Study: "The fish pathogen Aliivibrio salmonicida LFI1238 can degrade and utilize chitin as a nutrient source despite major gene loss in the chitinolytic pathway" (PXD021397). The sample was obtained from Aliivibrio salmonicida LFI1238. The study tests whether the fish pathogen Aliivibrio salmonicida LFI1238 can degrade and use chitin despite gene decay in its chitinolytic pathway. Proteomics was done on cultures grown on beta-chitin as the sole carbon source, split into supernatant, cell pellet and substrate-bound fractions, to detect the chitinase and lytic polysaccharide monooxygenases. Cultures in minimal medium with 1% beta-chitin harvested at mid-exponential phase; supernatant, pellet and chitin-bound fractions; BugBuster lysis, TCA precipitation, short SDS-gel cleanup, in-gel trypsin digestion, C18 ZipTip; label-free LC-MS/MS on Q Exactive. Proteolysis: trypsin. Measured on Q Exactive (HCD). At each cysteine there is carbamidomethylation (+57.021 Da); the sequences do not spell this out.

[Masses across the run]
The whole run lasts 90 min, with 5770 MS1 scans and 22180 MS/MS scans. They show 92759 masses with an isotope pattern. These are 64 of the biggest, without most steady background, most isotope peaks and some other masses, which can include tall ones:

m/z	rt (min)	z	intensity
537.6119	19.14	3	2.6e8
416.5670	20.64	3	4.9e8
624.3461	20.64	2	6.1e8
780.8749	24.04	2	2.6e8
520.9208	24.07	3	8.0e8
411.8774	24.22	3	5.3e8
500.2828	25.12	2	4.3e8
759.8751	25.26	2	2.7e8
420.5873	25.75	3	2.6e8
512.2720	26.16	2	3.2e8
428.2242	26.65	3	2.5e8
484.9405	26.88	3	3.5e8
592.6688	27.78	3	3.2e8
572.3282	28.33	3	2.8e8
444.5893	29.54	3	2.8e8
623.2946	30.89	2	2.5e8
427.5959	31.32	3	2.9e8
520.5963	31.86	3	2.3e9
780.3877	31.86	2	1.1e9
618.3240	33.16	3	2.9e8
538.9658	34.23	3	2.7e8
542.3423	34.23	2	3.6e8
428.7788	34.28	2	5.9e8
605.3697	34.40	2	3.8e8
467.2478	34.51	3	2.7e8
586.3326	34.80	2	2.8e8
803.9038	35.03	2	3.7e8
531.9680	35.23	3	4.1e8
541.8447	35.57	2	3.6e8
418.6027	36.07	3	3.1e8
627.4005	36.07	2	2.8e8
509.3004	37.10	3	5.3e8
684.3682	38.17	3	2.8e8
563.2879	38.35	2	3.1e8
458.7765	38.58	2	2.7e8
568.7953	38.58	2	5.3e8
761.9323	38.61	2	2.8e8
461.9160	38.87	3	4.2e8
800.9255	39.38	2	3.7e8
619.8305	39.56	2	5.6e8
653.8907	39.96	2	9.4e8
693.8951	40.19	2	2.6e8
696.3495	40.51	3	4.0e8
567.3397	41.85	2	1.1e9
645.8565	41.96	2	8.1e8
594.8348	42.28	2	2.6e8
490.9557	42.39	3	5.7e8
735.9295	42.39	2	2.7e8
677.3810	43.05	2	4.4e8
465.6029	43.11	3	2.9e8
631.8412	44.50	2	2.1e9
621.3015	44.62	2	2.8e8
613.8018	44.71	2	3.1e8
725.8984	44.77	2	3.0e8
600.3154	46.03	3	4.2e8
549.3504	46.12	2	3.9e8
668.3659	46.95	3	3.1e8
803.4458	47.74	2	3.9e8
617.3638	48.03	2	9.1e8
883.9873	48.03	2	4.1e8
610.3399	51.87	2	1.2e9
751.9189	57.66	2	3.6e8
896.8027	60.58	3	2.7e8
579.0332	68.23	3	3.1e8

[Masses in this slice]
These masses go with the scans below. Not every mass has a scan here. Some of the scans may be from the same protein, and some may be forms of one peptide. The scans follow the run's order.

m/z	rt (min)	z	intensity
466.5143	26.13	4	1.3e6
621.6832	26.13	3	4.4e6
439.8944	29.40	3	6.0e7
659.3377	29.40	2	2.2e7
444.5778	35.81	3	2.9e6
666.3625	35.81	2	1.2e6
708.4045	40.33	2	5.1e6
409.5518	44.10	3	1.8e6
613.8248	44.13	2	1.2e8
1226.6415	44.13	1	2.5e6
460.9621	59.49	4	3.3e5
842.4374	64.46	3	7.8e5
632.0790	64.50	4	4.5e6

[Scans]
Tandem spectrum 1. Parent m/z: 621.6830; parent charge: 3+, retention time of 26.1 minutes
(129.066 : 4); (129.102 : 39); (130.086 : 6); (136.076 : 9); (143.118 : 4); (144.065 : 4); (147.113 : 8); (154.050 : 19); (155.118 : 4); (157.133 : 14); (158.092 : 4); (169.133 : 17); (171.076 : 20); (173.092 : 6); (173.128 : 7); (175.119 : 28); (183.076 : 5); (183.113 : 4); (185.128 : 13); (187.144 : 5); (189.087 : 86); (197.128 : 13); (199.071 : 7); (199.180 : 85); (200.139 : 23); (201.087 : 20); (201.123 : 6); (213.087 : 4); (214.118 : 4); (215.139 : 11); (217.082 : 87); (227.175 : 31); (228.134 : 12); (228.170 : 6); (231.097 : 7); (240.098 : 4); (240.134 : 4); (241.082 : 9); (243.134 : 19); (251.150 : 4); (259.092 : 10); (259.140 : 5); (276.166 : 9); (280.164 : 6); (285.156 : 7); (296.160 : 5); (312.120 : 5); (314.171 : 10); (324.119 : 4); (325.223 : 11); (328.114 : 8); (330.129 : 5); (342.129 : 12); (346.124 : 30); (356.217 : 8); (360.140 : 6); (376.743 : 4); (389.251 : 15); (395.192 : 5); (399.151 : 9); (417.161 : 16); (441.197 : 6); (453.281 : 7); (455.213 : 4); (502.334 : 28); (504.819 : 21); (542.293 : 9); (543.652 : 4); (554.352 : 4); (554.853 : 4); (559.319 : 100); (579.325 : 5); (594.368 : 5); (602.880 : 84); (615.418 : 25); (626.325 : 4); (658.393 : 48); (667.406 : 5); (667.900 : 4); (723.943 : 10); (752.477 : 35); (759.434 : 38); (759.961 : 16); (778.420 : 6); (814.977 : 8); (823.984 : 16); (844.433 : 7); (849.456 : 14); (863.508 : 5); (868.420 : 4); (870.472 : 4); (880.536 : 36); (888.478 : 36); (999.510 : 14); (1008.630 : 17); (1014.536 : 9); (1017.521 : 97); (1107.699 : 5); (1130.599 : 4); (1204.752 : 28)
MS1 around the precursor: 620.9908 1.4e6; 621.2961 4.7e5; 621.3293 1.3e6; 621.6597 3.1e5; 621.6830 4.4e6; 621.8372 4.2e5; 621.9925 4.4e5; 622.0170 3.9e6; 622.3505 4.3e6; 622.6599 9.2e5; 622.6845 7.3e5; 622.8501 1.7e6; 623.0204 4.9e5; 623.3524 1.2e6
Ion assignments: 175.119 [y1]; 276.166 [y2]; 389.251 [y3]; 502.334 [y4]; 615.418 [y5]; 752.477 [y6]; 376.743 [y6^2]; 880.536 [y7]; 1008.630 [y8]; 504.819 [y8^2]; 1107.699 [y9]; 554.352 [y9^2]; 1204.752 [y10]; 602.880 [y10^2]; 667.406 [y11^2]; 723.943 [y12^2]; 823.984 [y14^2]; 217.082 [b2]; 346.124 [b3]; 417.161 [b4]; 158.092 [y1-NH3]; 259.140 [y2-NH3]; 863.508 [y7-NH3]; 594.368 [y10-NH3^2]; 658.393 [y11-H2O^2]; 814.977 [y14-H2O^2]; 199.071 [b2-H2O]; 328.114 [b3-H2O]; 399.151 [b4-H2O]; 189.087 [a2]; 157.133 [internal AL-CO]; 169.133 [internal PV-CO]; 173.092 [internal EA-CO]; 183.076 [internal EA-H2O]; 185.128 [internal AL]; 187.144 [internal LT-CO]; 197.128 [internal PV]; 199.180 [internal LL-CO]; 201.087 [internal EA]; 215.139 [internal LT]; 227.175 [internal LL]; 228.170 [internal VK]; 231.097 [internal EE-CO]; 241.082 [internal EE-H2O]; 243.134 [internal LE]; 251.150 [internal HL]; 259.092 [internal EE]; 296.160 [internal EAL-H2O]; 312.120 [internal EEA-H2O]; 314.171 [internal EAL]; 325.223 [internal PVK]; 330.129 [internal EEA]; 453.281 [internal PVKQ]; 554.853 [y9^2 isotope]
Interpretation: SEEALEPVKQHLLLTR
Est. probability: 0.99

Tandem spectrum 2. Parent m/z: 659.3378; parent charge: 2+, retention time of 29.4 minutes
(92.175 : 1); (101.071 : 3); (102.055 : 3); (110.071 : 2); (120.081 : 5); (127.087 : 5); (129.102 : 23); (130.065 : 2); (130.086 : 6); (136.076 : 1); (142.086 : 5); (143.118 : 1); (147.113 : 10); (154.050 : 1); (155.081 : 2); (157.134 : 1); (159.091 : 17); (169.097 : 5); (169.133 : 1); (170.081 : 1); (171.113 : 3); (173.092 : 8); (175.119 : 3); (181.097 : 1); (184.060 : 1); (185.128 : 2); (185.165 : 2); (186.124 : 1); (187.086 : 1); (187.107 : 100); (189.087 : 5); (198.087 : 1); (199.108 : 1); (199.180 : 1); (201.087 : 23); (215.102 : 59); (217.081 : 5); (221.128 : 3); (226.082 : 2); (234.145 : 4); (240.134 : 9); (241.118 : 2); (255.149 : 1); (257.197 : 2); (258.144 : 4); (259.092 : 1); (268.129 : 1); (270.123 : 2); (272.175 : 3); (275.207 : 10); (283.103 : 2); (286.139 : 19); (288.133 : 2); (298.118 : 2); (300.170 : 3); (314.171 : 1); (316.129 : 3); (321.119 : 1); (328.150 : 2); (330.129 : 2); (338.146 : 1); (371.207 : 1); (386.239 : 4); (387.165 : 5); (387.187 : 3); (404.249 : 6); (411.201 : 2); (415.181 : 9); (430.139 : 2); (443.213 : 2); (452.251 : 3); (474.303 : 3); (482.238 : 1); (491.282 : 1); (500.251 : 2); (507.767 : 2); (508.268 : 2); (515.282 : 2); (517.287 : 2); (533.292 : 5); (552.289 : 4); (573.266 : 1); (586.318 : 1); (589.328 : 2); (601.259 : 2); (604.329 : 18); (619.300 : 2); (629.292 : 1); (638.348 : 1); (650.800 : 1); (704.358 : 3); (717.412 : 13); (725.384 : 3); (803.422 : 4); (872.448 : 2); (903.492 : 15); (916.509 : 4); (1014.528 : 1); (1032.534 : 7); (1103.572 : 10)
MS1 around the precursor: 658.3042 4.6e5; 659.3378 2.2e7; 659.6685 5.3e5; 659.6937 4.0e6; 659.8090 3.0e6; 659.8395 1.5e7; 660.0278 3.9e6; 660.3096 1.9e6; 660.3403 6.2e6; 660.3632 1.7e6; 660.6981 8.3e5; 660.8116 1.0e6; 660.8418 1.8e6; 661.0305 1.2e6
Ion assignments: 147.113 [y1]; 275.207 [y2]; 404.249 [y3]; 533.292 [y4]; 604.329 [y5]; 717.412 [y6]; 903.492 [y7]; 452.251 [y7^2]; 1032.534 [y8]; 1103.572 [y9]; 552.289 [y9^2]; 215.102 [b2]; 286.139 [b3]; 415.181 [b4]; 601.259 [b5]; 129.102 [y1-H2O]; 130.086 [y1-NH3]; 257.197 [y2-H2O]; 386.239 [y3-H2O]; 515.282 [y4-H2O]; 586.318 [y5-H2O]; 1014.528 [y8-H2O]; 507.767 [y8-H2O^2]; 268.129 [b3-H2O]; 187.107 [a2]; 258.144 [a3]; 387.187 [a4]; 573.266 [a5]; 143.118 [internal VA-CO]; 157.134 [internal LA-CO]; 171.113 [internal VA]; 173.092 [internal AE-CO]; 185.128 [internal LA]; 201.087 [internal AE]; 259.092 [internal EE]; 272.175 [internal WL-CO]; 288.133 [internal EW-CO]; 298.118 [internal EW-H2O]; 300.170 [internal WL]; 314.171 [internal LAE]; 316.129 [internal EW]; 330.129 [internal AEE]; 371.207 [internal WLA]; 387.165 [internal AEW]; 443.213 [internal LAEE]; 500.251 [internal AEWL]; 102.055 [Imm-E]; 159.091 [Imm-W]
Interpretation: DVAEWLAEEKK
Est. probability: 0.99
Further peaks fit a co-eluting peptide: SEFKDKNVLLVDDSIVR, 3+, precursor 659.69. Ions: 175.119 [y1]; 217.081 [b2]; 474.303 [y4]; 589.328 [y5]; 704.358 [y6]; 803.422 [y7]; 916.509 [y8]

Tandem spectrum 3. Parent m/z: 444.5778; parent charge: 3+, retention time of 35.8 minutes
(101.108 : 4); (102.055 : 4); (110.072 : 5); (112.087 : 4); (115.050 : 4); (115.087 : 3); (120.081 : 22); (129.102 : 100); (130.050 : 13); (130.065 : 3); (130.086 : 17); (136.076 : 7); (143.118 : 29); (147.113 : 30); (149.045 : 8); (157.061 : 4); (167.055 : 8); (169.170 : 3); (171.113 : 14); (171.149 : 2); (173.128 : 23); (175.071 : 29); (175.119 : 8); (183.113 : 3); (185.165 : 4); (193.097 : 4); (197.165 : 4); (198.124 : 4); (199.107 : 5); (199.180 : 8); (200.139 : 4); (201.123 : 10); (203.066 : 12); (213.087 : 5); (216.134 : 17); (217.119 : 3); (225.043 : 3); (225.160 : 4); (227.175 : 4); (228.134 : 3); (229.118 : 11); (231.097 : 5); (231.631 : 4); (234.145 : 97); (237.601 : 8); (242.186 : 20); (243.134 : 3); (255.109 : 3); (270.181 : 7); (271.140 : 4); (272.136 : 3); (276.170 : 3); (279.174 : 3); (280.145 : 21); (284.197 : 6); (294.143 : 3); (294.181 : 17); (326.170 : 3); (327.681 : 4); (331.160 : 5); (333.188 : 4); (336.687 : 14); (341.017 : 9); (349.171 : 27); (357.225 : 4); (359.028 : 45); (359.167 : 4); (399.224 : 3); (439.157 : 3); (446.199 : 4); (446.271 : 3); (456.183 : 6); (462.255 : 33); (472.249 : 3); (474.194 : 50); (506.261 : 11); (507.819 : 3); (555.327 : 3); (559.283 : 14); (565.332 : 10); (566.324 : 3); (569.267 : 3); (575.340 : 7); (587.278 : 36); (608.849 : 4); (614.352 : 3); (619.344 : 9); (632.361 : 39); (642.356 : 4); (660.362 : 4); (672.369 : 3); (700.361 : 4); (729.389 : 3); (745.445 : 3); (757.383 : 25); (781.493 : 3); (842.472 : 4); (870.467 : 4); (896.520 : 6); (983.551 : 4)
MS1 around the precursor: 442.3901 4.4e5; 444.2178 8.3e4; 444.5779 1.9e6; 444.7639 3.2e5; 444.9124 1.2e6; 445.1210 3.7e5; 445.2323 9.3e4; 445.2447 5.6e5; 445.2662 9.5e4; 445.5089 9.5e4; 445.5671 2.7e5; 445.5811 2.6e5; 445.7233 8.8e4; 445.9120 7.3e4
Ion assignments: 147.113 [y1]; 234.145 [y2]; 349.171 [y3]; 462.255 [y4]; 231.631 [y4^2]; 575.340 [y5]; 632.361 [y6]; 745.445 [y7]; 507.819 [y9^2]; 565.332 [y10^2]; 608.849 [y11^2]; 203.066 [b2]; 474.194 [b4]; 237.601 [b4^2]; 587.278 [b5]; 294.143 [b5^2]; 700.361 [b6]; 757.383 [b7]; 870.467 [b8]; 983.551 [b9]; 129.102 [y1-H2O]; 130.086 [y1-NH3]; 216.134 [y2-H2O]; 217.119 [y2-NH3]; 331.160 [y3-H2O]; 614.352 [y6-H2O]; 456.183 [b4-H2O]; 569.267 [b5-H2O]; 175.071 [a2]; 446.199 [a4]; 559.283 [a5]; 672.369 [a6]; 729.389 [a7]; 842.472 [a8]; 143.118 [internal LG-CO]; 171.113 [internal LG]; 199.180 [internal IL-CO]; 201.123 [internal LD-CO]; 227.175 [internal IL]; 229.118 [internal LD]; 272.136 [internal DR]; 284.197 [internal ILG]; 359.167 [internal SDR]; 399.224 [internal GILD]; 472.249 [internal SDRI]; 101.108 [Imm-K]; 112.087 [Imm-R-NH3]
Interpretation: DSDRILGILDSK
Est. probability: 0.99

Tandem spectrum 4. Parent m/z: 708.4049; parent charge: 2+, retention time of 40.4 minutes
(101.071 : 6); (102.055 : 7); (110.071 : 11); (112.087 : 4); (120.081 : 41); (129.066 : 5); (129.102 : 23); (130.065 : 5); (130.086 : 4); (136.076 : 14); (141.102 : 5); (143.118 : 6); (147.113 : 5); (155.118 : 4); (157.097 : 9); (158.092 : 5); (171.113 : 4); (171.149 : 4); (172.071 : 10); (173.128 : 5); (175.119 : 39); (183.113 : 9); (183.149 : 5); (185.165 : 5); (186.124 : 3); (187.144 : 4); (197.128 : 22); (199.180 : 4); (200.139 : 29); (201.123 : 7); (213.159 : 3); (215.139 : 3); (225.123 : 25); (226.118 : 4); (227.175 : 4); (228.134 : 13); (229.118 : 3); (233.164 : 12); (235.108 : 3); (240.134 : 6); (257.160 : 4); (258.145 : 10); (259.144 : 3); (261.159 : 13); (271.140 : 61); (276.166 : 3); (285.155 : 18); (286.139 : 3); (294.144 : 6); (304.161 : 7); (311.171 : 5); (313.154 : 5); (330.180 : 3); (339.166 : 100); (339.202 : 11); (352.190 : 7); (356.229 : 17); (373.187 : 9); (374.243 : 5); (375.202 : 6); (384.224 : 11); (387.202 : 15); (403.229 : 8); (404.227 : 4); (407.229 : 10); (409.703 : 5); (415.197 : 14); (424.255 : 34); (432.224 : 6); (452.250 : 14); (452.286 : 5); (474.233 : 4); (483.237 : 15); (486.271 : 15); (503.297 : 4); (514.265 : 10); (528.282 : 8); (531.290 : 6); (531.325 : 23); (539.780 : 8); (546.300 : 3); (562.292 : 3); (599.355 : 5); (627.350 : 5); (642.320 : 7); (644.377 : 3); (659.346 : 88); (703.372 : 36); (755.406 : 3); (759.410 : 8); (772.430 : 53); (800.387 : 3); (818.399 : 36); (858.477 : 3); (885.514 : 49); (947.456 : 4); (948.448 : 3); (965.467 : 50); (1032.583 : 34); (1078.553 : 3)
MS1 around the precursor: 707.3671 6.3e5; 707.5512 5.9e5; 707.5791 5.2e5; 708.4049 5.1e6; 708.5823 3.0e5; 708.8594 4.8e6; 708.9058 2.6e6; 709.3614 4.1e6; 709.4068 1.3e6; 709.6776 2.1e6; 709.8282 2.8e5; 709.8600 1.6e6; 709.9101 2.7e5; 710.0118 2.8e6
Ion assignments: 175.119 [y1]; 276.166 [y2]; 404.227 [y3]; 562.292 [y5]; 659.346 [y6]; 330.180 [y6^2]; 772.430 [y7]; 885.514 [y8]; 1032.583 [y9]; 157.097 [b2]; 271.140 [b3]; 384.224 [b4]; 531.290 [b5]; 644.377 [b6]; 158.092 [y1-NH3]; 387.202 [y3-NH3]; 474.233 [y4-NH3]; 642.320 [y6-NH3]; 755.406 [y7-NH3]; 514.265 [b5-NH3]; 627.350 [b6-NH3]; 129.102 [a2]; 356.229 [a4]; 503.297 [a5]; 285.155 [internal GNL]; 374.243 [internal LFI]; 375.202 [internal NLF]; 432.224 [internal GNLF]; 101.071 [Imm-Q]; 112.087 [Imm-R-NH3]; 120.081 [Imm-F]
Interpretation: VGNLFILPASQTR
Est. probability: 0.99

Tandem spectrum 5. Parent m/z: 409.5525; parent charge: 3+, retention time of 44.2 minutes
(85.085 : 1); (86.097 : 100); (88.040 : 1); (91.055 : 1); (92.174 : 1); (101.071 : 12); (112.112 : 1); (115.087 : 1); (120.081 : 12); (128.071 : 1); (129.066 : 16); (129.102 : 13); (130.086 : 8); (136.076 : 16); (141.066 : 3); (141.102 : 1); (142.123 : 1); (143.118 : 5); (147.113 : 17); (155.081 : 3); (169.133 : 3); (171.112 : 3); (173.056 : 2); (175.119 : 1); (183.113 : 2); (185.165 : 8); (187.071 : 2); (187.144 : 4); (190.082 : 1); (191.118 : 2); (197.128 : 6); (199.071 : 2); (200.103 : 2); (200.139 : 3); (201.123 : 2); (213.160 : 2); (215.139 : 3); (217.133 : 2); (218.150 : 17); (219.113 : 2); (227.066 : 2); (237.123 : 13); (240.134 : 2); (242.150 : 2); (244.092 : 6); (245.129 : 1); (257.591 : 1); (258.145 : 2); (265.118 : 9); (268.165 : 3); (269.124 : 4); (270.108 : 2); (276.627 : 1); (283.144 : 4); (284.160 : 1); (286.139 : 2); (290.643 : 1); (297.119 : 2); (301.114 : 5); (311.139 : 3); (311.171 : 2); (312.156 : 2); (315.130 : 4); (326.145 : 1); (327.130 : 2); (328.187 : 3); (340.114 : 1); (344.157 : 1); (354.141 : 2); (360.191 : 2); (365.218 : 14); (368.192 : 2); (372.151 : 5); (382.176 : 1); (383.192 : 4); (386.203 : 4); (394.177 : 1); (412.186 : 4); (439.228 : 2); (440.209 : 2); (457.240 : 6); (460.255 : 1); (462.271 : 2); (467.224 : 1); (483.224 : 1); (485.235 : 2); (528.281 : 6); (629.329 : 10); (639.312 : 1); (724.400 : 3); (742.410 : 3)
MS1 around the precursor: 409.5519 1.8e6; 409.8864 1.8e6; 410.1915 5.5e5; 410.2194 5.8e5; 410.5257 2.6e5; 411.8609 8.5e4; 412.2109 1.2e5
Ion assignments: 147.113 [y1]; 218.150 [y2]; 365.218 [y3]; 183.113 [y3^2]; 528.281 [y4]; 629.329 [y5]; 742.410 [y6]; 129.066 [b2]; 200.103 [b3]; 315.130 [b4]; 372.151 [b5]; 485.235 [b6]; 129.102 [y1-H2O]; 130.086 [y1-NH3]; 200.139 [y2-H2O]; 201.123 [y2-NH3]; 724.400 [y6-H2O]; 297.119 [b4-H2O]; 354.141 [b5-H2O]; 467.224 [b6-H2O]; 101.071 [a2]; 344.157 [a5]; 457.240 [a6]; 143.118 [internal GI-CO]; 171.112 [internal GI]; 173.056 [internal DG]; 187.071 [internal AD]; 187.144 [internal LT-CO]; 191.118 [internal FA-CO]; 197.128 [internal LT-H2O]; 215.139 [internal LT]; 219.113 [internal FA]; 237.123 [internal TY-CO]; 244.092 [internal GAD]; 265.118 [internal TY]; 283.144 [internal YF-CO]; 286.139 [internal DGI]; 301.114 [internal GADG]; 311.139 [internal YF]; 382.176 [internal YFA]; 394.177 [internal TYF-H2O]; 412.186 [internal TYF]; 483.224 [internal TYFA]; 86.097 [Imm-L/I]; 88.040 [Imm-D]; 120.081 [Imm-F]; 136.076 [Imm-Y]
Interpretation: AGADGILTYFAK
Est. probability: 0.99

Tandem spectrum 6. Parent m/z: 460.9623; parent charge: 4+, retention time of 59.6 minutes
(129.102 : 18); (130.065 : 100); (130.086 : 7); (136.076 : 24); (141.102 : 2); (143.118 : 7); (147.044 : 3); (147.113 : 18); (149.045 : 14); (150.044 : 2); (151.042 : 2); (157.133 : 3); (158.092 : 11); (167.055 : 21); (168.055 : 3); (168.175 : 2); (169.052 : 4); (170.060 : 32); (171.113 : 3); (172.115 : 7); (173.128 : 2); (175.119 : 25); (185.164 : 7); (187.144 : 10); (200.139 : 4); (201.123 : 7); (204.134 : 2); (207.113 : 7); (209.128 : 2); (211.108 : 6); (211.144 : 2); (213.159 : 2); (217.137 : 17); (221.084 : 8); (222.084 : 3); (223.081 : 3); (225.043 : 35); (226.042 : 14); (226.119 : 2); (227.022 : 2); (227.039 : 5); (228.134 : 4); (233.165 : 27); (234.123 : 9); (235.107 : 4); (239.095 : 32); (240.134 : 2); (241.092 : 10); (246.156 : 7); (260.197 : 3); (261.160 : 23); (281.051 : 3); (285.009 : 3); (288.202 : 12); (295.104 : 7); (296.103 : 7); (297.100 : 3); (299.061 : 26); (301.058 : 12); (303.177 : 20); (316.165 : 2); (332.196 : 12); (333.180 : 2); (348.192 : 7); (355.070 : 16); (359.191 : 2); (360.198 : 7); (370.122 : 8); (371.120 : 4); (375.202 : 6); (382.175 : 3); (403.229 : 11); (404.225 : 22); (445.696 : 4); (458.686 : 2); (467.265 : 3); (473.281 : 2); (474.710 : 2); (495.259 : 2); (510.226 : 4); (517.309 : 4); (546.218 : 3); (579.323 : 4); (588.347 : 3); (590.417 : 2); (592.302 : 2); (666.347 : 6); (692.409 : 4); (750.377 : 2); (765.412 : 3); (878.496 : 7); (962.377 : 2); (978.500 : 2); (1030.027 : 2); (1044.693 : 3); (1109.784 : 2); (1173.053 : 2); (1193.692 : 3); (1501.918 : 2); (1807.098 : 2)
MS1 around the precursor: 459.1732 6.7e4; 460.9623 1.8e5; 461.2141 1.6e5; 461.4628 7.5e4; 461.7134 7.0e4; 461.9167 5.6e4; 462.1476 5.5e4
Ion assignments: no assignments
Interpretation: unassigned

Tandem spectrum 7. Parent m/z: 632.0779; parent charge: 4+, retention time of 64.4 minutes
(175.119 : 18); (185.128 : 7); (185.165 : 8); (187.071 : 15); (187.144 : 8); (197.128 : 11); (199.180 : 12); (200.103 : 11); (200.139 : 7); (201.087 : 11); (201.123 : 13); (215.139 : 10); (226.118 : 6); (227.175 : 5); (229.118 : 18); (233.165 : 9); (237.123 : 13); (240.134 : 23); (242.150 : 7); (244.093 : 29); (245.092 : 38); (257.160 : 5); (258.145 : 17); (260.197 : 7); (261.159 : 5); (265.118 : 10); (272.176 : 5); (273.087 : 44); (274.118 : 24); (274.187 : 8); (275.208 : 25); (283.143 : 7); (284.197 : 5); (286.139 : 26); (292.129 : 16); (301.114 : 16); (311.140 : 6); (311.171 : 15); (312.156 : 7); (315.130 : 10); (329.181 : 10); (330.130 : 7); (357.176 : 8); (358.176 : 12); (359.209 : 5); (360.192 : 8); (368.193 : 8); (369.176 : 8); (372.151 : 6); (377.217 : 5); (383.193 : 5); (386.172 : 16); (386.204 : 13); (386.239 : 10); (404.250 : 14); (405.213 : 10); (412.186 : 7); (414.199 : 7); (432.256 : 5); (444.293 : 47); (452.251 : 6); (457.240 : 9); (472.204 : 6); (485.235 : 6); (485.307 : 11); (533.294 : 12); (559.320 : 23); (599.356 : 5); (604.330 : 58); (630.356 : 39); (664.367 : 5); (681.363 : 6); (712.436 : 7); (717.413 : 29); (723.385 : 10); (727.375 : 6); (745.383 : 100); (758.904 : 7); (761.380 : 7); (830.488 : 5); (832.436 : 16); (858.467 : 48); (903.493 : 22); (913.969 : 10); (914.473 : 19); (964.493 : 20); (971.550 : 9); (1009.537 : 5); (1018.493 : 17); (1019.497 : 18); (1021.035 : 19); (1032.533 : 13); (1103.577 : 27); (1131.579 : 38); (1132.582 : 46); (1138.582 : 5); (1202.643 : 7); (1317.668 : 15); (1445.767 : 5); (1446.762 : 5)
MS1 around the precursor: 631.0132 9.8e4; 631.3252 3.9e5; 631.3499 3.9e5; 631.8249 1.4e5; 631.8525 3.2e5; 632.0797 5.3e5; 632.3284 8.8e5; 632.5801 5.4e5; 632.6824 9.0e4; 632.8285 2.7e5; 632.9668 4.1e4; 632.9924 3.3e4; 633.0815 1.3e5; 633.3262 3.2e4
Compared with scan 2, this peptide measures about 1207.62 Da heavier. Recurring here: scan 2's y3, y4, y5, y6, y7, y7^2, y8 and y9.
Ion assignments: 275.208 [y2]; 404.250 [y3]; 533.294 [y4]; 604.330 [y5]; 717.413 [y6]; 359.209 [y6^2]; 903.493 [y7]; 452.251 [y7^2]; 1032.533 [y8]; 1103.577 [y9]; 1202.643 [y10]; 1317.668 [y11]; 1445.767 [y12]; 723.385 [y12^2]; 758.904 [y13^2]; 832.436 [y14^2]; 913.969 [y15^2]; 964.493 [y16^2]; 1021.035 [y17^2]; 200.103 [b3]; 315.130 [b4]; 372.151 [b5]; 485.235 [b6]; 386.239 [y3-H2O]; 258.145 [y4-H2O^2]; 681.363 [b8-H2O]; 457.240 [a6]; 244.093 [internal GAD]; 284.197 [internal GIL]; 286.139 [internal DGI]; 301.114 [internal GADG]; 330.130 [internal AEE]; 357.176 [internal ADGI]; 412.186 [internal TYF]; 914.473 [y15^2 isotope]; 1446.762 [y12 isotope]
Interpretation: AGADGILTYFAKDVAEWLAEEKK
Est. probability: 0.99

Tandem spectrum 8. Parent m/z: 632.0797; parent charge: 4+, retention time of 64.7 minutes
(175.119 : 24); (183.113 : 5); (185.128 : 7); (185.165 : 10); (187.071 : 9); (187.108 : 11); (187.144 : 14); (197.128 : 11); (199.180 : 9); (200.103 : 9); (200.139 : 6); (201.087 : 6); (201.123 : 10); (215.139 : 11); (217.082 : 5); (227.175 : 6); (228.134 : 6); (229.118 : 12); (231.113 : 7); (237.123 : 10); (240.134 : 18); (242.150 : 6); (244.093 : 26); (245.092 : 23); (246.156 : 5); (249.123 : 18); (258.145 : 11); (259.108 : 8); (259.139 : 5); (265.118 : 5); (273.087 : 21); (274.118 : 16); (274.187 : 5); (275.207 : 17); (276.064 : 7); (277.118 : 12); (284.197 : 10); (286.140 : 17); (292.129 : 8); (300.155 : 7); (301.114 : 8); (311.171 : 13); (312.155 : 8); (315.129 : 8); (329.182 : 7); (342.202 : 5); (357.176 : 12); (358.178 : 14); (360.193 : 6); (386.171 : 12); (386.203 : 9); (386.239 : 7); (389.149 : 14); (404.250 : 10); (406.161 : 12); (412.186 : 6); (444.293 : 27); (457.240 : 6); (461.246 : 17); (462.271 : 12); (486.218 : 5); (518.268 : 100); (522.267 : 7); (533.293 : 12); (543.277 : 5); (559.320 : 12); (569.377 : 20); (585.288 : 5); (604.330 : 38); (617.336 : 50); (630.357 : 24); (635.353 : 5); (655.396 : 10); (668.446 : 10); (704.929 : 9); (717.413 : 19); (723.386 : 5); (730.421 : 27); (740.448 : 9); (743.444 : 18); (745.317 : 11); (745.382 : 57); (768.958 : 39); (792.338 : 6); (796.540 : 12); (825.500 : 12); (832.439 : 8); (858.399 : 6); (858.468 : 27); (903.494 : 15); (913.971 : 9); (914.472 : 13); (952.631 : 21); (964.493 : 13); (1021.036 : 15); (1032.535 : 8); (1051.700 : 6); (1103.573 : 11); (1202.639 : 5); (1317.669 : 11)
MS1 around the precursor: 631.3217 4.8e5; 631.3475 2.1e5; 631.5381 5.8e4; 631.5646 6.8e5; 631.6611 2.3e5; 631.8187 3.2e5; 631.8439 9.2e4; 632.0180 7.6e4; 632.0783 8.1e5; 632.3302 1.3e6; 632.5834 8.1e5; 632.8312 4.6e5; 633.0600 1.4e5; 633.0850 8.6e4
The same precursor as scan 7 and at about the same time. Shared peaks include that scan's y9, y10, y11, y12^2, y14^2, y15^2, y16^2 and y17^2.
Ion assignments: 275.207 [y2]; 404.250 [y3]; 533.293 [y4]; 604.330 [y5]; 717.413 [y6]; 903.494 [y7]; 1032.535 [y8]; 1103.573 [y9]; 1202.639 [y10]; 1317.669 [y11]; 723.386 [y12^2]; 832.439 [y14^2]; 913.971 [y15^2]; 964.493 [y16^2]; 1021.036 [y17^2]; 200.103 [b3]; 315.129 [b4]; 386.239 [y3-H2O]; 258.145 [y4-H2O^2]; 914.472 [y15^2 isotope]
Interpretation: AGADGILTYFAKDVAEWLAEEKK
Est. probability: 0.99

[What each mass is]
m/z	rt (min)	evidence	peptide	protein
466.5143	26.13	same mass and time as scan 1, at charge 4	SEEALEPVKQHLLLTR	minD
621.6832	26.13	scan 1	SEEALEPVKQHLLLTR	minD
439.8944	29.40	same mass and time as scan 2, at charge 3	DVAEWLAEEKK	hemB
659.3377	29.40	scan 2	DVAEWLAEEKK	hemB
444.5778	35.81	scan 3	DSDRILGILDSK	minD
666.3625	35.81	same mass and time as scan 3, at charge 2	DSDRILGILDSK	minD
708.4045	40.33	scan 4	VGNLFILPASQTR	minD
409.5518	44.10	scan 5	AGADGILTYFAK	hemB
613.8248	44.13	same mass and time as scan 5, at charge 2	AGADGILTYFAK	hemB
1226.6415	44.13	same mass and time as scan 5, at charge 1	AGADGILTYFAK	hemB
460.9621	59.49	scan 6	unassigned	-
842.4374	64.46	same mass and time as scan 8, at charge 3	AGADGILTYFAKDVAEWLAEEKK	hemB
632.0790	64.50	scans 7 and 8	AGADGILTYFAKDVAEWLAEEKK	hemB

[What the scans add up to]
- Scans 1, 3 and 4: 3 peptides of Septum site-determining protein MinD (minD, B6EIV7). These scans cover residues 80-92, 152-163 and 167-182 of its 270 residues.
- Scans 2, 5, 7 and 8: 3 peptides of Delta-aminolevulinic acid dehydratase (hemB, B6EHB2). These scans cover residues 316-338 of its 338 residues.